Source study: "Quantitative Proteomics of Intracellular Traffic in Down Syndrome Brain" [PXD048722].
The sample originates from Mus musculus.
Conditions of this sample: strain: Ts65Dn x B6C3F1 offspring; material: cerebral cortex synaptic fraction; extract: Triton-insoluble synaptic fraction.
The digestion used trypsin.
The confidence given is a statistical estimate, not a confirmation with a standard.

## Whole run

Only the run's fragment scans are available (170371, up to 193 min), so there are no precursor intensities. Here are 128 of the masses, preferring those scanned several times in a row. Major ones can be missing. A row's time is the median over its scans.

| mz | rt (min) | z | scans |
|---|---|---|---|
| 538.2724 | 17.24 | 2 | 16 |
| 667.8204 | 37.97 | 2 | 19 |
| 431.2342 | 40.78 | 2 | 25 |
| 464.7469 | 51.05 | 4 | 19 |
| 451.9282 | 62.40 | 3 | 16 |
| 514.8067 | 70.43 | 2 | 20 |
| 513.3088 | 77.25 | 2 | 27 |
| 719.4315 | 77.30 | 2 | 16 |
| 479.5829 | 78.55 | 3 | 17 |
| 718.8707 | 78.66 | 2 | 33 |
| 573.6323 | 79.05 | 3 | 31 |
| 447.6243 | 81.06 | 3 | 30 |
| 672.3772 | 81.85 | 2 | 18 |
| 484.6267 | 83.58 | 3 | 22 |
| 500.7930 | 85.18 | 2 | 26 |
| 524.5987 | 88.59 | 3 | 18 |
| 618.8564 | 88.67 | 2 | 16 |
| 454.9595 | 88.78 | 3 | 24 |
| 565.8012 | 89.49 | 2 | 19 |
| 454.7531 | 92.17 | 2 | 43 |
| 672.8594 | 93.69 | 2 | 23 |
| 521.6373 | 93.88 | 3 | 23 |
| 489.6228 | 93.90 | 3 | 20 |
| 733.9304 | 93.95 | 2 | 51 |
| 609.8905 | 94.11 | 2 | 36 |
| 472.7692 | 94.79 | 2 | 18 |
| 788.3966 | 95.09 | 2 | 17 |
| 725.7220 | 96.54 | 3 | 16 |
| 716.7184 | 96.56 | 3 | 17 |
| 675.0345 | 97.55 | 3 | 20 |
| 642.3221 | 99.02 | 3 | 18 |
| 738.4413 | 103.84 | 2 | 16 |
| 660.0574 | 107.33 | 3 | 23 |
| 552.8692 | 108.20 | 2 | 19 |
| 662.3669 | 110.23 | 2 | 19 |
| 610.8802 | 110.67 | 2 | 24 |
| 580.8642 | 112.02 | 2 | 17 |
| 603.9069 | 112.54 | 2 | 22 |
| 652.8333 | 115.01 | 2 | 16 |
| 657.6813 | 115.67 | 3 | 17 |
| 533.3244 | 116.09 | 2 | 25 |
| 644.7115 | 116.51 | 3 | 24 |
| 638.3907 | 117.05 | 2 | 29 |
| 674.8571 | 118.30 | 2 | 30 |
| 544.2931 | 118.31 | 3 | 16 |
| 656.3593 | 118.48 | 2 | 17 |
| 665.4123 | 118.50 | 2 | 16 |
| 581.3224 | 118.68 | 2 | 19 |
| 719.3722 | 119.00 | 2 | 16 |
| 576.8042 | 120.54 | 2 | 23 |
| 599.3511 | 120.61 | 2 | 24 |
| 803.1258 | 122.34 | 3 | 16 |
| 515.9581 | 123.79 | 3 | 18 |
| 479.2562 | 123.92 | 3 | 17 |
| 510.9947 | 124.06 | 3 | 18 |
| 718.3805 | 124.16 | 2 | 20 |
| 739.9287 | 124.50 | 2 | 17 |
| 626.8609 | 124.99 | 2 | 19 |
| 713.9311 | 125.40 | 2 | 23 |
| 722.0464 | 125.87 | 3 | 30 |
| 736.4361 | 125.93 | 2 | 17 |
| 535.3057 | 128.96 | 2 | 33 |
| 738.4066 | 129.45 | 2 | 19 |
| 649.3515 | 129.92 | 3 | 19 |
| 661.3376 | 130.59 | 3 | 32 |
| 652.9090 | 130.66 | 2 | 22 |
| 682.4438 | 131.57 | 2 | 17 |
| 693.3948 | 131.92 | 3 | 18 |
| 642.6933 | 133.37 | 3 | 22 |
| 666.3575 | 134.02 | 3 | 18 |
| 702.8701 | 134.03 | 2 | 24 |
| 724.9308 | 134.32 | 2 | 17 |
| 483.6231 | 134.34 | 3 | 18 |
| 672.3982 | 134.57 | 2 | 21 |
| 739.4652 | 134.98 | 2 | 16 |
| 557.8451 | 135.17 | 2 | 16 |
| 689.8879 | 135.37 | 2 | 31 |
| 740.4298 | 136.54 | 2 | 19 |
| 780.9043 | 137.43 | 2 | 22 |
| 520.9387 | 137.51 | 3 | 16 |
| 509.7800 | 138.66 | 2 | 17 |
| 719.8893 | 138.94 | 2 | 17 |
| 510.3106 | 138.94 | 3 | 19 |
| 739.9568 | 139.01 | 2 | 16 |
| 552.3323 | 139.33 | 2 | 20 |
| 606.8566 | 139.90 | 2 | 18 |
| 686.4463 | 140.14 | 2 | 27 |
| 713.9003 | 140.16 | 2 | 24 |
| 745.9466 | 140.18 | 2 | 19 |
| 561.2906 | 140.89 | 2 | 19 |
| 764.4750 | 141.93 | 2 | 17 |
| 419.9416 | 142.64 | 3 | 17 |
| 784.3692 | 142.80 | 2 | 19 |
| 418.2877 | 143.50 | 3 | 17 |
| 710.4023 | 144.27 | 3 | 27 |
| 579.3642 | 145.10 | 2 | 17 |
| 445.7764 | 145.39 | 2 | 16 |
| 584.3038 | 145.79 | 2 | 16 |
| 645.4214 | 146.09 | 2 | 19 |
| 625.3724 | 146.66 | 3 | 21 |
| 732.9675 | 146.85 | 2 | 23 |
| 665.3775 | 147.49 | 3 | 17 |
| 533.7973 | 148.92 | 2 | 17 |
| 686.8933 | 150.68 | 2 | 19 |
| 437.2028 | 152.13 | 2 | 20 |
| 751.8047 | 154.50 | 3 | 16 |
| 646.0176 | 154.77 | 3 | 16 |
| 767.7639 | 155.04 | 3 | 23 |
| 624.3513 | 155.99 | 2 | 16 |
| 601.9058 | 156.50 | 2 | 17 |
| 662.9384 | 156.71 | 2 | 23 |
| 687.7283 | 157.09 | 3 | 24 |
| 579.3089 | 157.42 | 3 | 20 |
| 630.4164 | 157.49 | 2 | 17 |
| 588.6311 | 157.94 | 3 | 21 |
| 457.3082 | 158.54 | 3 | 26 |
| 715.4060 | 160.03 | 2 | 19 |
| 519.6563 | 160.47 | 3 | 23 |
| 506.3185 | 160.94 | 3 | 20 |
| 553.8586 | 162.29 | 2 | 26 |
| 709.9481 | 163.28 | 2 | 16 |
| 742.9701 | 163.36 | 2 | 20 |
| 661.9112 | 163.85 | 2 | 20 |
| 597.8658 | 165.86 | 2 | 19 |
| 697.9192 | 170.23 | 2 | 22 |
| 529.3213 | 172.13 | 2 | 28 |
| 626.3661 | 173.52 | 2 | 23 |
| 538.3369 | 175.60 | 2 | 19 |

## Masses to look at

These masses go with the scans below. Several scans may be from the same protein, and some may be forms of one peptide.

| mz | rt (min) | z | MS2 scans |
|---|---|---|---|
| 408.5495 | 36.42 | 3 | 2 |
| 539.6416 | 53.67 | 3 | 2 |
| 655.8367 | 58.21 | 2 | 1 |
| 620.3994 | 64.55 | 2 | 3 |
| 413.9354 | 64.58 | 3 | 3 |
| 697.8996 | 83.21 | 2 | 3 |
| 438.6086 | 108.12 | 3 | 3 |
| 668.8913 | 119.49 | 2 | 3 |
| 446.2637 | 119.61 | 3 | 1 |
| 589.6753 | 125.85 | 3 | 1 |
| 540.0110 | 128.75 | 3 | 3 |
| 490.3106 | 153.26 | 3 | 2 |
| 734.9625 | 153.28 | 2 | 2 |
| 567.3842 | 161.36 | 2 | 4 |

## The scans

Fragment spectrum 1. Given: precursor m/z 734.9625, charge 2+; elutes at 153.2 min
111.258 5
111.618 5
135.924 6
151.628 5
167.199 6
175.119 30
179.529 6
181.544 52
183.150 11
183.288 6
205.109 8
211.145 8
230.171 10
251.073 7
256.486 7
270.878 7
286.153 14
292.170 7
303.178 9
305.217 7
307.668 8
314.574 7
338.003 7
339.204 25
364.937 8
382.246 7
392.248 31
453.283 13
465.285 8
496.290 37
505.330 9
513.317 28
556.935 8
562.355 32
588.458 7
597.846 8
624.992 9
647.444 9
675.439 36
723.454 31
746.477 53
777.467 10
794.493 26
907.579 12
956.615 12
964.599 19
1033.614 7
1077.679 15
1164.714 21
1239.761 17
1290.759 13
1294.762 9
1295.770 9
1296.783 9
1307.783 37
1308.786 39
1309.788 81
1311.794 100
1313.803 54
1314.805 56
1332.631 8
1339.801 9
Labelled peaks:
175.119 y1 +R
303.178 y2 +Q
513.317 y4 +PL
723.454 y6 +PL
794.493 y7 +A
907.579 y8 +I
964.599 y9 +G
1077.679 y10 +L
392.248 b1 +(+304.21)-S
505.330 b2 +L
562.355 b3 +G
675.439 b4 +I
746.477 b5 +A
956.615 b7 +PL
286.153 y2-NH3
496.290 y4-NH3
777.467 y7-NH3
647.444 a4
339.204 int(PLQ)
305.217 tag ion
Likeliest peptide: (+304.21)-SLGIAPLPLQR
Confidence in the match: very strong, 99%
Close rivals: none found
Protein: Microtubule-associated protein 1S (Map1s, Q8C052)

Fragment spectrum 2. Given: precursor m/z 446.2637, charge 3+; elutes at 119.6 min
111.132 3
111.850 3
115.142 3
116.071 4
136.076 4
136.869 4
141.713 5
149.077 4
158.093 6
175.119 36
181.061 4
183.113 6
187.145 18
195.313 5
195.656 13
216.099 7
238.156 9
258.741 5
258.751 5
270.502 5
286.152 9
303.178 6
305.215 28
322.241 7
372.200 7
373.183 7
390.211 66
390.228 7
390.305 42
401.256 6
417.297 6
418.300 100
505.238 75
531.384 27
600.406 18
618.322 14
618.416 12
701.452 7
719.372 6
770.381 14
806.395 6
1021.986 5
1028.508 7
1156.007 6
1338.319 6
Labelled peaks:
175.119 y1 +R
303.178 y2 +Q
390.211 y3 +S
505.238 y4 +D
618.322 y5 +I
719.372 y6 +T
806.395 y7 +S
418.300 b1 +(+304.21)-I
531.384 b2 +L
618.416 b3 +S
158.093 y1-NH3
286.152 y2-NH3
372.200 y3-H2O
373.183 y3-NH3
600.406 b3-H2O
701.452 b4-H2O
390.305 a1
216.099 int(SQ)
305.215 tag ion
Likeliest peptide: (+304.21)-ILSTIDSQR
Confidence in the match: very strong, 99%
Close rivals: none found
Protein: RIKEN cDNA D430041D05 gene (D430041D05Rik, A0A2R8VKG2)

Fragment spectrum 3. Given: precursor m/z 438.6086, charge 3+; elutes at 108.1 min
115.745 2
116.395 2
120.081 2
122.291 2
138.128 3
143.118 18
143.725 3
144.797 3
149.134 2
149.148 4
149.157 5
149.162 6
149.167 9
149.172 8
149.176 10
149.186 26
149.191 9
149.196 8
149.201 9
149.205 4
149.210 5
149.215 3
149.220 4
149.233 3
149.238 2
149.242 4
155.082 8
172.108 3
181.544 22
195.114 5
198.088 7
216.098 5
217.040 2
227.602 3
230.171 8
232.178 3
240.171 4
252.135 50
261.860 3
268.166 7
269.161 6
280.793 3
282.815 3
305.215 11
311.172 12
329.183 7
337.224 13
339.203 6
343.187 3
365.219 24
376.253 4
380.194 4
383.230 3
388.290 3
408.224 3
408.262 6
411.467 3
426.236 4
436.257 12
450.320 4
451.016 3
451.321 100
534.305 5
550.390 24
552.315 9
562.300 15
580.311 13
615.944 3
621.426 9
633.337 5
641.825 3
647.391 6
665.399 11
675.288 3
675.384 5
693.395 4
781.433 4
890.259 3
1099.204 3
Labelled peaks:
451.321 y1 +K(+304.21)
550.390 y2 +V
621.426 y3 +A
216.098 b2 +QS
329.183 b3 +L
426.236 b4 +P
580.311 b6 +PG
693.395 b7 +L
198.088 b2-H2O
311.172 b3-H2O
408.224 b4-H2O
562.300 b6-H2O
675.384 b7-H2O
552.315 a6
665.399 a7
252.135 int(PPG)
268.166 int(PGL)
339.203 int(PGLA)
365.219 int(LPPG)
436.257 int(PPGLA)
305.215 tag ion
Likeliest peptide: QSLPPGLAVK(+304.21)
Confidence in the match: very strong, 99%
Close rivals: none found
Protein: Large ribosomal subunit protein eL38 (Rpl38, Q9JJI8)

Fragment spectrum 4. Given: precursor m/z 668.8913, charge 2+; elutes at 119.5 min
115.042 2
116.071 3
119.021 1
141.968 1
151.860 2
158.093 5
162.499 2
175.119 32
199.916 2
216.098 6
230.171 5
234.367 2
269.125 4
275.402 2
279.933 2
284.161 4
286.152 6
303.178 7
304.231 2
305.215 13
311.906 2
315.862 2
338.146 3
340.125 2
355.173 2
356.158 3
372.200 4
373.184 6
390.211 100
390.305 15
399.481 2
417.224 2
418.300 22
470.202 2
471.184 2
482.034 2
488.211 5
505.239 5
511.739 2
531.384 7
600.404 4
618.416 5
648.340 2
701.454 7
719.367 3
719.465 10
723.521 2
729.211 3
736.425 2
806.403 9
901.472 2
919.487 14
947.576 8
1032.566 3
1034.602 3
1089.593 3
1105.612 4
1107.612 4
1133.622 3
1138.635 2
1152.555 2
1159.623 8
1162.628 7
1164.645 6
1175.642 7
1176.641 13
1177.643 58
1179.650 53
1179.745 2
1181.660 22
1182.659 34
Same neutral mass as scan 2, at another charge and at about the same time. Recurring here: that scan's b2, b3, y1, y2, y3, y4, y6 and y7.
Labelled peaks:
175.119 y1 +R
303.178 y2 +Q
390.211 y3 +S
505.239 y4 +D
719.367 y6 +TI
806.403 y7 +S
919.487 y8 +L
418.300 b1 +(+304.21)-I
531.384 b2 +L
618.416 b3 +S
719.465 b4 +T
947.576 b6 +ID
1034.602 b7 +S
158.093 y1-NH3
286.152 y2-NH3
372.200 y3-H2O
373.184 y3-NH3
488.211 y4-NH3
901.472 y8-H2O
600.404 b3-H2O
701.454 b4-H2O
390.305 a1
216.098 int(SQ)
305.215 tag ion
Likeliest peptide: (+304.21)-ILSTIDSQR
Confidence in the match: very strong, 99%
Close rivals: none found
Protein: RIKEN cDNA D430041D05 gene (D430041D05Rik, A0A2R8VKG2)

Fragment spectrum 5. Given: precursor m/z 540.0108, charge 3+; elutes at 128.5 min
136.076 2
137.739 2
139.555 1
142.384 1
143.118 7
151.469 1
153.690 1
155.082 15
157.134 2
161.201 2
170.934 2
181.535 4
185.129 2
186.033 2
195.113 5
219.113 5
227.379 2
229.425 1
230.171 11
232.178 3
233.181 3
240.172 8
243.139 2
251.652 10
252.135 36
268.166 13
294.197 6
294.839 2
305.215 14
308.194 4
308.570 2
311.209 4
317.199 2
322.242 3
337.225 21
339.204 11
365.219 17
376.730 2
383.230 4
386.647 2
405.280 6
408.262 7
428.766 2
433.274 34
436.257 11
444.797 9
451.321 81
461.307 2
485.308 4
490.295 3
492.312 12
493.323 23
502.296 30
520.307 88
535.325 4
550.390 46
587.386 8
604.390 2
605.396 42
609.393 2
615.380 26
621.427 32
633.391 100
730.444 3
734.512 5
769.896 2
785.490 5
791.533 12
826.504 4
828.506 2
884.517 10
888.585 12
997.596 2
Compared with scan 3, the neutral mass is about 304.21 Da heavier. The peaks in common include that scan's y1, y2 and y3. Moved by the same mass: scan 3's b2 to 520.307, b3 to 633.391, b4 to 730.444, b6 to 884.517, b7 to 997.596.
Labelled peaks:
451.321 y1 +K(+304.21)
550.390 y2 +V
621.427 y3 +A
734.512 y4 +L
791.533 y5 +G
888.585 y6 +P
444.797 y6^2
493.323 y7^2 +P
433.274 b1 +(+304.21)-Q
520.307 b2 +S
633.391 b3 +L
730.444 b4 +P
884.517 b6 +PG
997.596 b7 +L
502.296 b2-H2O
615.380 b3-H2O
405.280 a1
492.312 a2
605.396 a3
155.082 int(PG)
157.134 int(LA-CO)
185.129 int(LA)
195.113 int(PP)
252.135 int(PPG)
268.166 int(PGL)
339.204 int(PGLA)
365.219 int(LPPG)
436.257 int(PPGLA)
535.325 int(PPGLAV)
305.215 tag ion
Likeliest peptide: (+304.21)-QSLPPGLAVK(+304.21)
Confidence in the match: very strong, 99%
Close rivals: none found
Protein: Large ribosomal subunit protein eL38 (Rpl38, Q9JJI8)

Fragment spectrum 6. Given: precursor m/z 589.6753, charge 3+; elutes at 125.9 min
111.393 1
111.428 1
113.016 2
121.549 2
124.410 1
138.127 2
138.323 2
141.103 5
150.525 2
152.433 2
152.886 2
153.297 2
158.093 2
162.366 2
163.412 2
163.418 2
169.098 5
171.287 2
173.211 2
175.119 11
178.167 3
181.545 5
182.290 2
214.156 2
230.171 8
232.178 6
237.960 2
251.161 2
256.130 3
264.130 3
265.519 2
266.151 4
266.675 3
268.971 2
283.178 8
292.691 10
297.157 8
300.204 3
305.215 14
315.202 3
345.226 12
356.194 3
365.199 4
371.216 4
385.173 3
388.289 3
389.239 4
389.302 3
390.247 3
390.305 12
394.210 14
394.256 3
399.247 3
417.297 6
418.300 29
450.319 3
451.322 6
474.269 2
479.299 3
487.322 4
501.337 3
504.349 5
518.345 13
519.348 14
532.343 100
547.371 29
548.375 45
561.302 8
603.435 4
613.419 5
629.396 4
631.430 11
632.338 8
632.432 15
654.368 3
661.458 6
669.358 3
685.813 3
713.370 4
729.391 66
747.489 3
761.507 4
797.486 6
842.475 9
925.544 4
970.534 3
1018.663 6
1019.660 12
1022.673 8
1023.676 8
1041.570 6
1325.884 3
Labelled peaks:
175.119 y1 +R
345.226 y3 +GL
474.269 y4 +E
561.302 y5 +S
632.338 y6 +A
729.391 y7 +P
365.199 y7^2
842.475 y8 +L
970.534 y9 +Q
1041.570 y10 +A
418.300 b1 +(+304.21)-L
532.343 b2 +N
629.396 b3 +P
797.486 b5 +PA
925.544 b6 +Q
158.093 y1-NH3
356.194 y7-H2O^2
390.305 a1
504.349 a2
141.103 int(PA-CO)
169.098 int(PA)
256.130 int(PAS)
266.151 int(PPA)
297.157 int(PAQ)
385.173 int(PASE)
394.210 int(PPAQ)
305.215 tag ion
Likeliest peptide: (+304.21)-LNPPAQLPASEGLR
Confidence in the match: very strong, 99%
Close rivals: none found
Protein: Microtubule-associated protein 1S (Map1s, Q8C052)

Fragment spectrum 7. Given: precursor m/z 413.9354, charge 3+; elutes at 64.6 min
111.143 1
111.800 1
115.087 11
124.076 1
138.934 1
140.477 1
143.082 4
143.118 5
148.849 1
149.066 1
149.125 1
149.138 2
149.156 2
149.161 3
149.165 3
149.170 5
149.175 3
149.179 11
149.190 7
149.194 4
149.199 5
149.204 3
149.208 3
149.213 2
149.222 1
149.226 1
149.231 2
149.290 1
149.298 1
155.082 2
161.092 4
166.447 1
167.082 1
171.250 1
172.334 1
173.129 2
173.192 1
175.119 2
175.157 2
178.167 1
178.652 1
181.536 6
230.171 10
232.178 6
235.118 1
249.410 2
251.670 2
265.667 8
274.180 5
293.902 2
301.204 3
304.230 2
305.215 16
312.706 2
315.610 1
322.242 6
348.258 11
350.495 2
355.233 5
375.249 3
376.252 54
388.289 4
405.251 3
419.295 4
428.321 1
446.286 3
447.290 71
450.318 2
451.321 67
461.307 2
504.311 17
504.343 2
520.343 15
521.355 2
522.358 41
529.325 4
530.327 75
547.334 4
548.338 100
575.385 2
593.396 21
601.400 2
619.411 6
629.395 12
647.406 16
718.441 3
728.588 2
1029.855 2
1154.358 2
Labelled peaks:
451.321 y1 +K(+304.21)
522.358 y2 +A
593.396 y3 +A
376.252 b1 +(+304.21)-A
447.290 b2 +A
548.338 b3 +T
647.406 b4 +V
718.441 b5 +A
575.385 y3-H2O
530.327 b3-H2O
629.395 b4-H2O
348.258 a1
419.295 a2
520.343 a3
619.411 a4
115.087 int(AA-CO)
143.082 int(AA)
305.215 tag ion
Likeliest peptide: (+304.21)-AATVAAK(+304.21)
Confidence in the match: strong, 95%
Close rivals: none found
Protein: Microtubule-associated protein 1S (Map1s, Q8C052)

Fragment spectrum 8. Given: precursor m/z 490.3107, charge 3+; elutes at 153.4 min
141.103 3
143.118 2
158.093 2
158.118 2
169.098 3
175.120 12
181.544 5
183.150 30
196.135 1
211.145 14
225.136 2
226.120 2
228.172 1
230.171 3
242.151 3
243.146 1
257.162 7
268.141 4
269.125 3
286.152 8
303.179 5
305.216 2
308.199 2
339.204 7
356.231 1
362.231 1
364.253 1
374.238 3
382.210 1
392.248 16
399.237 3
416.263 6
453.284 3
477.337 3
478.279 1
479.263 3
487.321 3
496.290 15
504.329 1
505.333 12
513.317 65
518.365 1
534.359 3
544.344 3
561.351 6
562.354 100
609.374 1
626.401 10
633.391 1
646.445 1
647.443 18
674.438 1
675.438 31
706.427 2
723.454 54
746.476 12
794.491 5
The same neutral mass as scan 1, at another charge and at about the same time. Shared peaks include scan 1's b3, b4, b5, y1, y2, y4, y6 and y7.
Labelled peaks:
175.120 y1 +R
303.179 y2 +Q
416.263 y3 +L
513.317 y4 +P
257.162 y4^2
626.401 y5 +L
723.454 y6 +P
362.231 y6^2
794.491 y7 +A
392.248 b1 +(+304.21)-S
505.333 b2 +L
562.354 b3 +G
675.438 b4 +I
746.476 b5 +A
158.093 y1-NH3
286.152 y2-NH3
399.237 y3-NH3
496.290 y4-NH3
609.374 y5-NH3
706.427 y6-NH3
487.321 b2-H2O
544.344 b3-H2O
364.253 a1
477.337 a2
534.359 a3
647.443 a4
141.103 int(AP-CO)
169.098 int(AP)
183.150 int(PL-CO)
211.145 int(PL)
242.151 int(LQ)
308.199 int(PLP)
339.204 int(PLQ)
305.216 tag ion
Likeliest peptide: (+304.21)-SLGIAPLPLQR
Confidence in the match: very strong, 99%
Close rivals: none found
Protein: Microtubule-associated protein 1S (Map1s, Q8C052)

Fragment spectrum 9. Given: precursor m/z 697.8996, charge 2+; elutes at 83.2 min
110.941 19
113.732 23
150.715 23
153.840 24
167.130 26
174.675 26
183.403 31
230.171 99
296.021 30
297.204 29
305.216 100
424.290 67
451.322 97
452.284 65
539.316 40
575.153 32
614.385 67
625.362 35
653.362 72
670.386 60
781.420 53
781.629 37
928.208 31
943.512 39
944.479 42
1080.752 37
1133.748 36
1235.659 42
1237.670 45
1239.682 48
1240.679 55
Labelled peaks:
451.322 y1 +K(+304.21)
614.385 y2 +Y
653.362 b3 +(+304.21)-NYA
781.420 b5 +GA
944.479 b6 +Y
625.362 a3
305.216 tag ion
Likeliest peptide: (+304.21)-NYAGAYK(+304.21)
Confidence in the match: moderate, 80%
Close rivals: none found
Protein: Thiosulfate sulfurtransferase (rhodanese)-like domain containing 1 (Tstd1, E9PY03), if the peptide is right

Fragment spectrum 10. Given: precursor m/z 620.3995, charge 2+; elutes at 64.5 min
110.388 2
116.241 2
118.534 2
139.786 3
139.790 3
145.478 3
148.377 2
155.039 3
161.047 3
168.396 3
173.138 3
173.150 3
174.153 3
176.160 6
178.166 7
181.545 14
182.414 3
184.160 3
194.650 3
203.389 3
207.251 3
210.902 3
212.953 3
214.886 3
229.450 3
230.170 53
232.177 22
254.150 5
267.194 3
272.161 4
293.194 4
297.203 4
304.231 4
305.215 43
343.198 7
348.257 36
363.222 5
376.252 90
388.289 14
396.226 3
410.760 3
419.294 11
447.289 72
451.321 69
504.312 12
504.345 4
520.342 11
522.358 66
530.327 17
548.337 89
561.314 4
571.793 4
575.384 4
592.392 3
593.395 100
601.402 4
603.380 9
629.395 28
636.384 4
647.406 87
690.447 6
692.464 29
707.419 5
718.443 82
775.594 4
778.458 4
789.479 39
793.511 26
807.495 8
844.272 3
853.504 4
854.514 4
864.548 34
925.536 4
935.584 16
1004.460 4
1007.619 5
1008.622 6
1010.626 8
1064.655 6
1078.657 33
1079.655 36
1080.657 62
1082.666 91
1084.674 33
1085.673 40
The same neutral mass as scan 7, in a different charge state and at about the same time. The peaks in common include that scan's b1, b2, b3, b4, b5, y1, y2 and y3.
Labelled peaks:
451.321 y1 +K(+304.21)
522.358 y2 +A
593.395 y3 +A
692.464 y4 +V
793.511 y5 +T
864.548 y6 +A
376.252 b1 +(+304.21)-A
447.289 b2 +A
548.337 b3 +T
647.406 b4 +V
718.443 b5 +A
789.479 b6 +A
504.345 y2-H2O
575.384 y3-H2O
530.327 b3-H2O
629.395 b4-H2O
348.257 a1
419.294 a2
520.342 a3
690.447 a5
254.150 int(ATV-H2O)
272.161 int(ATV)
343.198 int(ATVA)
305.215 tag ion
Likeliest peptide: (+304.21)-AATVAAK(+304.21)
Confidence in the match: very strong, 99%
Close rivals: none found
Protein: Microtubule-associated protein 1S (Map1s, Q8C052)

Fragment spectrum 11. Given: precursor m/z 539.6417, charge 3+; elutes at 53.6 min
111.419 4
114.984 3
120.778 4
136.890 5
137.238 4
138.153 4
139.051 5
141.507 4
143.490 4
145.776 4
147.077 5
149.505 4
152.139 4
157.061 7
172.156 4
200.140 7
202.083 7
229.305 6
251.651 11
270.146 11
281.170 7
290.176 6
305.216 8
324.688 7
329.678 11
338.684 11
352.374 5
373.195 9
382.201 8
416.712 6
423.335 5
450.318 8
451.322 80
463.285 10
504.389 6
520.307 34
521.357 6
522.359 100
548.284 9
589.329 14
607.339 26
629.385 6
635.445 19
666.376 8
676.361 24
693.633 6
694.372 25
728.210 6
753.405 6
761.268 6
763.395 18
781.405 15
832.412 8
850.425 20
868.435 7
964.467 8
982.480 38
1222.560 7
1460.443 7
Labelled peaks:
451.322 y1 +K(+304.21)
522.359 y2 +A
635.445 y3 +L
463.285 b2 +(+304.21)-GT
520.307 b3 +G
607.339 b4 +S
694.372 b5 +S
781.405 b6 +S
868.435 b7 +S
982.480 b8 +N
589.329 b4-H2O
676.361 b5-H2O
763.395 b6-H2O
850.425 b7-H2O
964.467 b8-H2O
666.376 a5
753.405 a6
202.083 int(SN)
305.216 tag ion
Likeliest peptide: (+304.21)-GTGSSSSNLAK(+304.21)
Confidence in the match: very strong, 99%
Close rivals: none found
Protein: RIKEN cDNA D430041D05 gene (D430041D05Rik, A0A2R8VKG2)

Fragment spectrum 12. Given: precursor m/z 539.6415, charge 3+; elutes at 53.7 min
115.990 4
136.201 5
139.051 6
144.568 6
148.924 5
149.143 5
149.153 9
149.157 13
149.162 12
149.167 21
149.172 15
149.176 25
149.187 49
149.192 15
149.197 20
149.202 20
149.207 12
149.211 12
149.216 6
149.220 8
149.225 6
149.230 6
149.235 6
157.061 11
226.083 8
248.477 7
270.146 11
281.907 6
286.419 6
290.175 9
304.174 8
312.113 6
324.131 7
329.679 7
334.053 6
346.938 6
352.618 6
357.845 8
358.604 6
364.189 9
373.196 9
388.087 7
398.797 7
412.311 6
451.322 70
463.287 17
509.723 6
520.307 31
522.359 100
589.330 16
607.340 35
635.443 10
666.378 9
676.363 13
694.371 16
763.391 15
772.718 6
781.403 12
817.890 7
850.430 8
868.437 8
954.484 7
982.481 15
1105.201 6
The same precursor as scan 11 and at about the same time. Shared peaks include scan 11's b4, b5, b6, b7, b8, y1, y2 and y3.
Labelled peaks:
451.322 y1 +K(+304.21)
522.359 y2 +A
635.443 y3 +L
463.287 b2 +(+304.21)-GT
520.307 b3 +G
607.340 b4 +S
694.371 b5 +S
781.403 b6 +S
868.437 b7 +S
982.481 b8 +N
589.330 b4-H2O
676.363 b5-H2O
763.391 b6-H2O
850.430 b7-H2O
666.378 a5
954.484 a8
Likeliest peptide: (+304.21)-GTGSSSSNLAK(+304.21)
Confidence in the match: very strong, 99%
Close rivals: none found
Protein: RIKEN cDNA D430041D05 gene (D430041D05Rik, A0A2R8VKG2)

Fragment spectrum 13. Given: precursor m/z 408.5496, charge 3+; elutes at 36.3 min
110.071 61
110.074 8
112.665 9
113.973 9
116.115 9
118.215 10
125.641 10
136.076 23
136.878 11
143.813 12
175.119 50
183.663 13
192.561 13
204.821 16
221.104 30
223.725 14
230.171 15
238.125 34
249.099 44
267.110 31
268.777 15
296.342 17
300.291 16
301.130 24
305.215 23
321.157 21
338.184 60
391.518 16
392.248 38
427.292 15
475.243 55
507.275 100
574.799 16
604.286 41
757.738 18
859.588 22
Labelled peaks:
175.119 y1 +R
338.184 y2 +Y
475.243 y3 +H
238.125 y3^2
604.286 y4 +E
392.248 b1 +(+304.21)-S
507.275 b2 +D
321.157 y2-NH3
249.099 int(EH-H2O)
267.110 int(EH)
301.130 int(HY)
110.071 H immonium
136.076 Y immonium
305.215 tag ion
Likeliest peptide: (+304.21)-SDIEHYR
Confidence in the match: very strong, 99%
Close rivals: none found
Protein: RIKEN cDNA D430041D05 gene (D430041D05Rik, A0A2R8VKG2)

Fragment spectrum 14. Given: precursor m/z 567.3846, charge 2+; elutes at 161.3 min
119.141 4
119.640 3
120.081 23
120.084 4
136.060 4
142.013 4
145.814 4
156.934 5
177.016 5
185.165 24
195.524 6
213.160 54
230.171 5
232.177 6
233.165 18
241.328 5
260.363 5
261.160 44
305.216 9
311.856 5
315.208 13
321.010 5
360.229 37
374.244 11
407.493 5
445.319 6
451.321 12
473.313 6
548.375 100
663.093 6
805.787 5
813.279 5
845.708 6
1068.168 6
Labelled peaks:
451.321 y1 +K(+304.21)
548.375 y2 +P
213.160 b2 +VL
360.229 b3 +F
473.313 b4 +L
185.165 a2
445.319 a4
233.165 int(LF-CO)
261.160 int(LF)
374.244 int(LFL)
120.081 F immonium
305.216 tag ion
Likeliest peptide: VLFLIPK(+304.21)
Confidence in the match: strong, 95%
Close rivals: none found
Protein: Serine/threonine-protein kinase 24 (Stk24, Q99KH8) (or a close relative)

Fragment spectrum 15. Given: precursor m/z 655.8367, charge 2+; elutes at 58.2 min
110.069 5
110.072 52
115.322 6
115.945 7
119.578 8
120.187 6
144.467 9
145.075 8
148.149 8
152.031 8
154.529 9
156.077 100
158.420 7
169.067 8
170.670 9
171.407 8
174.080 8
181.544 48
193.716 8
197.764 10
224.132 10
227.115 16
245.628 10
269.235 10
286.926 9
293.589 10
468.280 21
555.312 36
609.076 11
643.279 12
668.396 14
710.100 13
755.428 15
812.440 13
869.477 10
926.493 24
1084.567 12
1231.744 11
Labelled peaks:
156.077 y1 +H
227.115 y2 +A
643.279 y8
468.280 b1 +(+304.21)-Y
555.312 b2 +S
668.396 b3 +L
755.428 b4 +S
869.477 b6 +GG
926.493 b7 +G
1084.567 b9 +AS
110.072 H immonium
Likeliest peptide: (+304.21)-YSLSGGGASAH
Confidence in the match: very strong, 99%
Close rivals: none found
Protein: Serine/threonine-protein kinase 24 (Stk24, Q99KH8)

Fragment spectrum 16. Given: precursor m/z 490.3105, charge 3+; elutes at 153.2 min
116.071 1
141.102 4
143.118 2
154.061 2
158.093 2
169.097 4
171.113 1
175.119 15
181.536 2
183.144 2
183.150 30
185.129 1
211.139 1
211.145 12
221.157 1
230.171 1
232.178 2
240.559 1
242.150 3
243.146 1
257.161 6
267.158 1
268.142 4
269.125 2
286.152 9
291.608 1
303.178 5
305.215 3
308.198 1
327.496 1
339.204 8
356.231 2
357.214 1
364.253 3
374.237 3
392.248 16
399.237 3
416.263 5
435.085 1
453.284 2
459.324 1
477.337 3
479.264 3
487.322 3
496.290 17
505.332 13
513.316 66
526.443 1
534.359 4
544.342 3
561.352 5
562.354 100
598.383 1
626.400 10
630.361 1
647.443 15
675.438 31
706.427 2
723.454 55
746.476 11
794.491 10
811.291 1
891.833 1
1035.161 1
The same precursor as scan 8 and at about the same time. Recurring here: scan 8's y1, y2, y3, y4, y4^2, y5, y6 and y7.
Labelled peaks:
175.119 y1 +R
303.178 y2 +Q
416.263 y3 +L
513.316 y4 +P
257.161 y4^2
626.400 y5 +L
723.454 y6 +P
794.491 y7 +A
392.248 b1 +(+304.21)-S
505.332 b2 +L
562.354 b3 +G
675.438 b4 +I
746.476 b5 +A
158.093 y1-NH3
286.152 y2-NH3
399.237 y3-NH3
496.290 y4-NH3
706.427 y6-NH3
487.322 b2-H2O
544.342 b3-H2O
364.253 a1
477.337 a2
534.359 a3
647.443 a4
141.102 int(AP-CO)
143.118 int(LG-CO)
169.097 int(AP)
171.113 int(LG)
183.150 int(PL-CO)
185.129 int(IA)
211.145 int(PL)
242.150 int(LQ)
308.198 int(PLP)
339.204 int(PLQ)
305.215 tag ion
Likeliest peptide: (+304.21)-SLGIAPLPLQR
Confidence in the match: very strong, 99%
Close rivals: none found
Protein: Microtubule-associated protein 1S (Map1s, Q8C052)

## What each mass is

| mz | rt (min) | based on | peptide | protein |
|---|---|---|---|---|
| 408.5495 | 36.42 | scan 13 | (+304.21)-SDIEHYR | RIKEN cDNA D430041D05 gene (A0A2R8VKG2) |
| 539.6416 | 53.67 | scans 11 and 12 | (+304.21)-GTGSSSSNLAK(+304.21) | RIKEN cDNA D430041D05 gene (A0A2R8VKG2) |
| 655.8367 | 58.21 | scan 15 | (+304.21)-YSLSGGGASAH | Stk24 |
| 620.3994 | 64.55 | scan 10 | (+304.21)-AATVAAK(+304.21) | Map1s |
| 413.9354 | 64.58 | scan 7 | (+304.21)-AATVAAK(+304.21) | Map1s |
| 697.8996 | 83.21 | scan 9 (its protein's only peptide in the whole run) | (+304.21)-NYAGAYK(+304.21) (uncertain) | Tstd1, if the peptide is right (rests on one peptide) |
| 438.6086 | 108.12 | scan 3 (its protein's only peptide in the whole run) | QSLPPGLAVK(+304.21) | Rpl38 (rests on one peptide) |
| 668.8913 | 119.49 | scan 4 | (+304.21)-ILSTIDSQR | RIKEN cDNA D430041D05 gene (A0A2R8VKG2) |
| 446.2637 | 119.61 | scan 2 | (+304.21)-ILSTIDSQR | RIKEN cDNA D430041D05 gene (A0A2R8VKG2) |
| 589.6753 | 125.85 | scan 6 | (+304.21)-LNPPAQLPASEGLR | Map1s |
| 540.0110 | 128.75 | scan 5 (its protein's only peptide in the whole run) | (+304.21)-QSLPPGLAVK(+304.21) | Rpl38 (rests on one peptide) |
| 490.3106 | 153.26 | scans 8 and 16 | (+304.21)-SLGIAPLPLQR | Map1s |
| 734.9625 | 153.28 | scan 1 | (+304.21)-SLGIAPLPLQR | Map1s |
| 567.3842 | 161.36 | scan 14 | VLFLIPK(+304.21) | Stk24 (or a close relative) |

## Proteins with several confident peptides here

- Scans 1, 6, 7, 8, 10 and 16: 3 peptides of Microtubule-associated protein 1S (Map1s, Q8C052). These scans cover residues 188-201, 357-367 and 793-799 of its 973 residues.
- Scans 2, 4, 11, 12 and 13: 3 peptides of RIKEN cDNA D430041D05 gene (D430041D05Rik, A0A2R8VKG2). These scans cover residues 918-928, 1399-1407 and 1650-1656 of its 2099 residues.
- Scans 14 and 15: 2 peptides of Serine/threonine-protein kinase 24 (Stk24, Q99KH8). These scans cover residues 227-233 and 421-431 of its 431 residues. 1 of the peptides could also come from a close relative.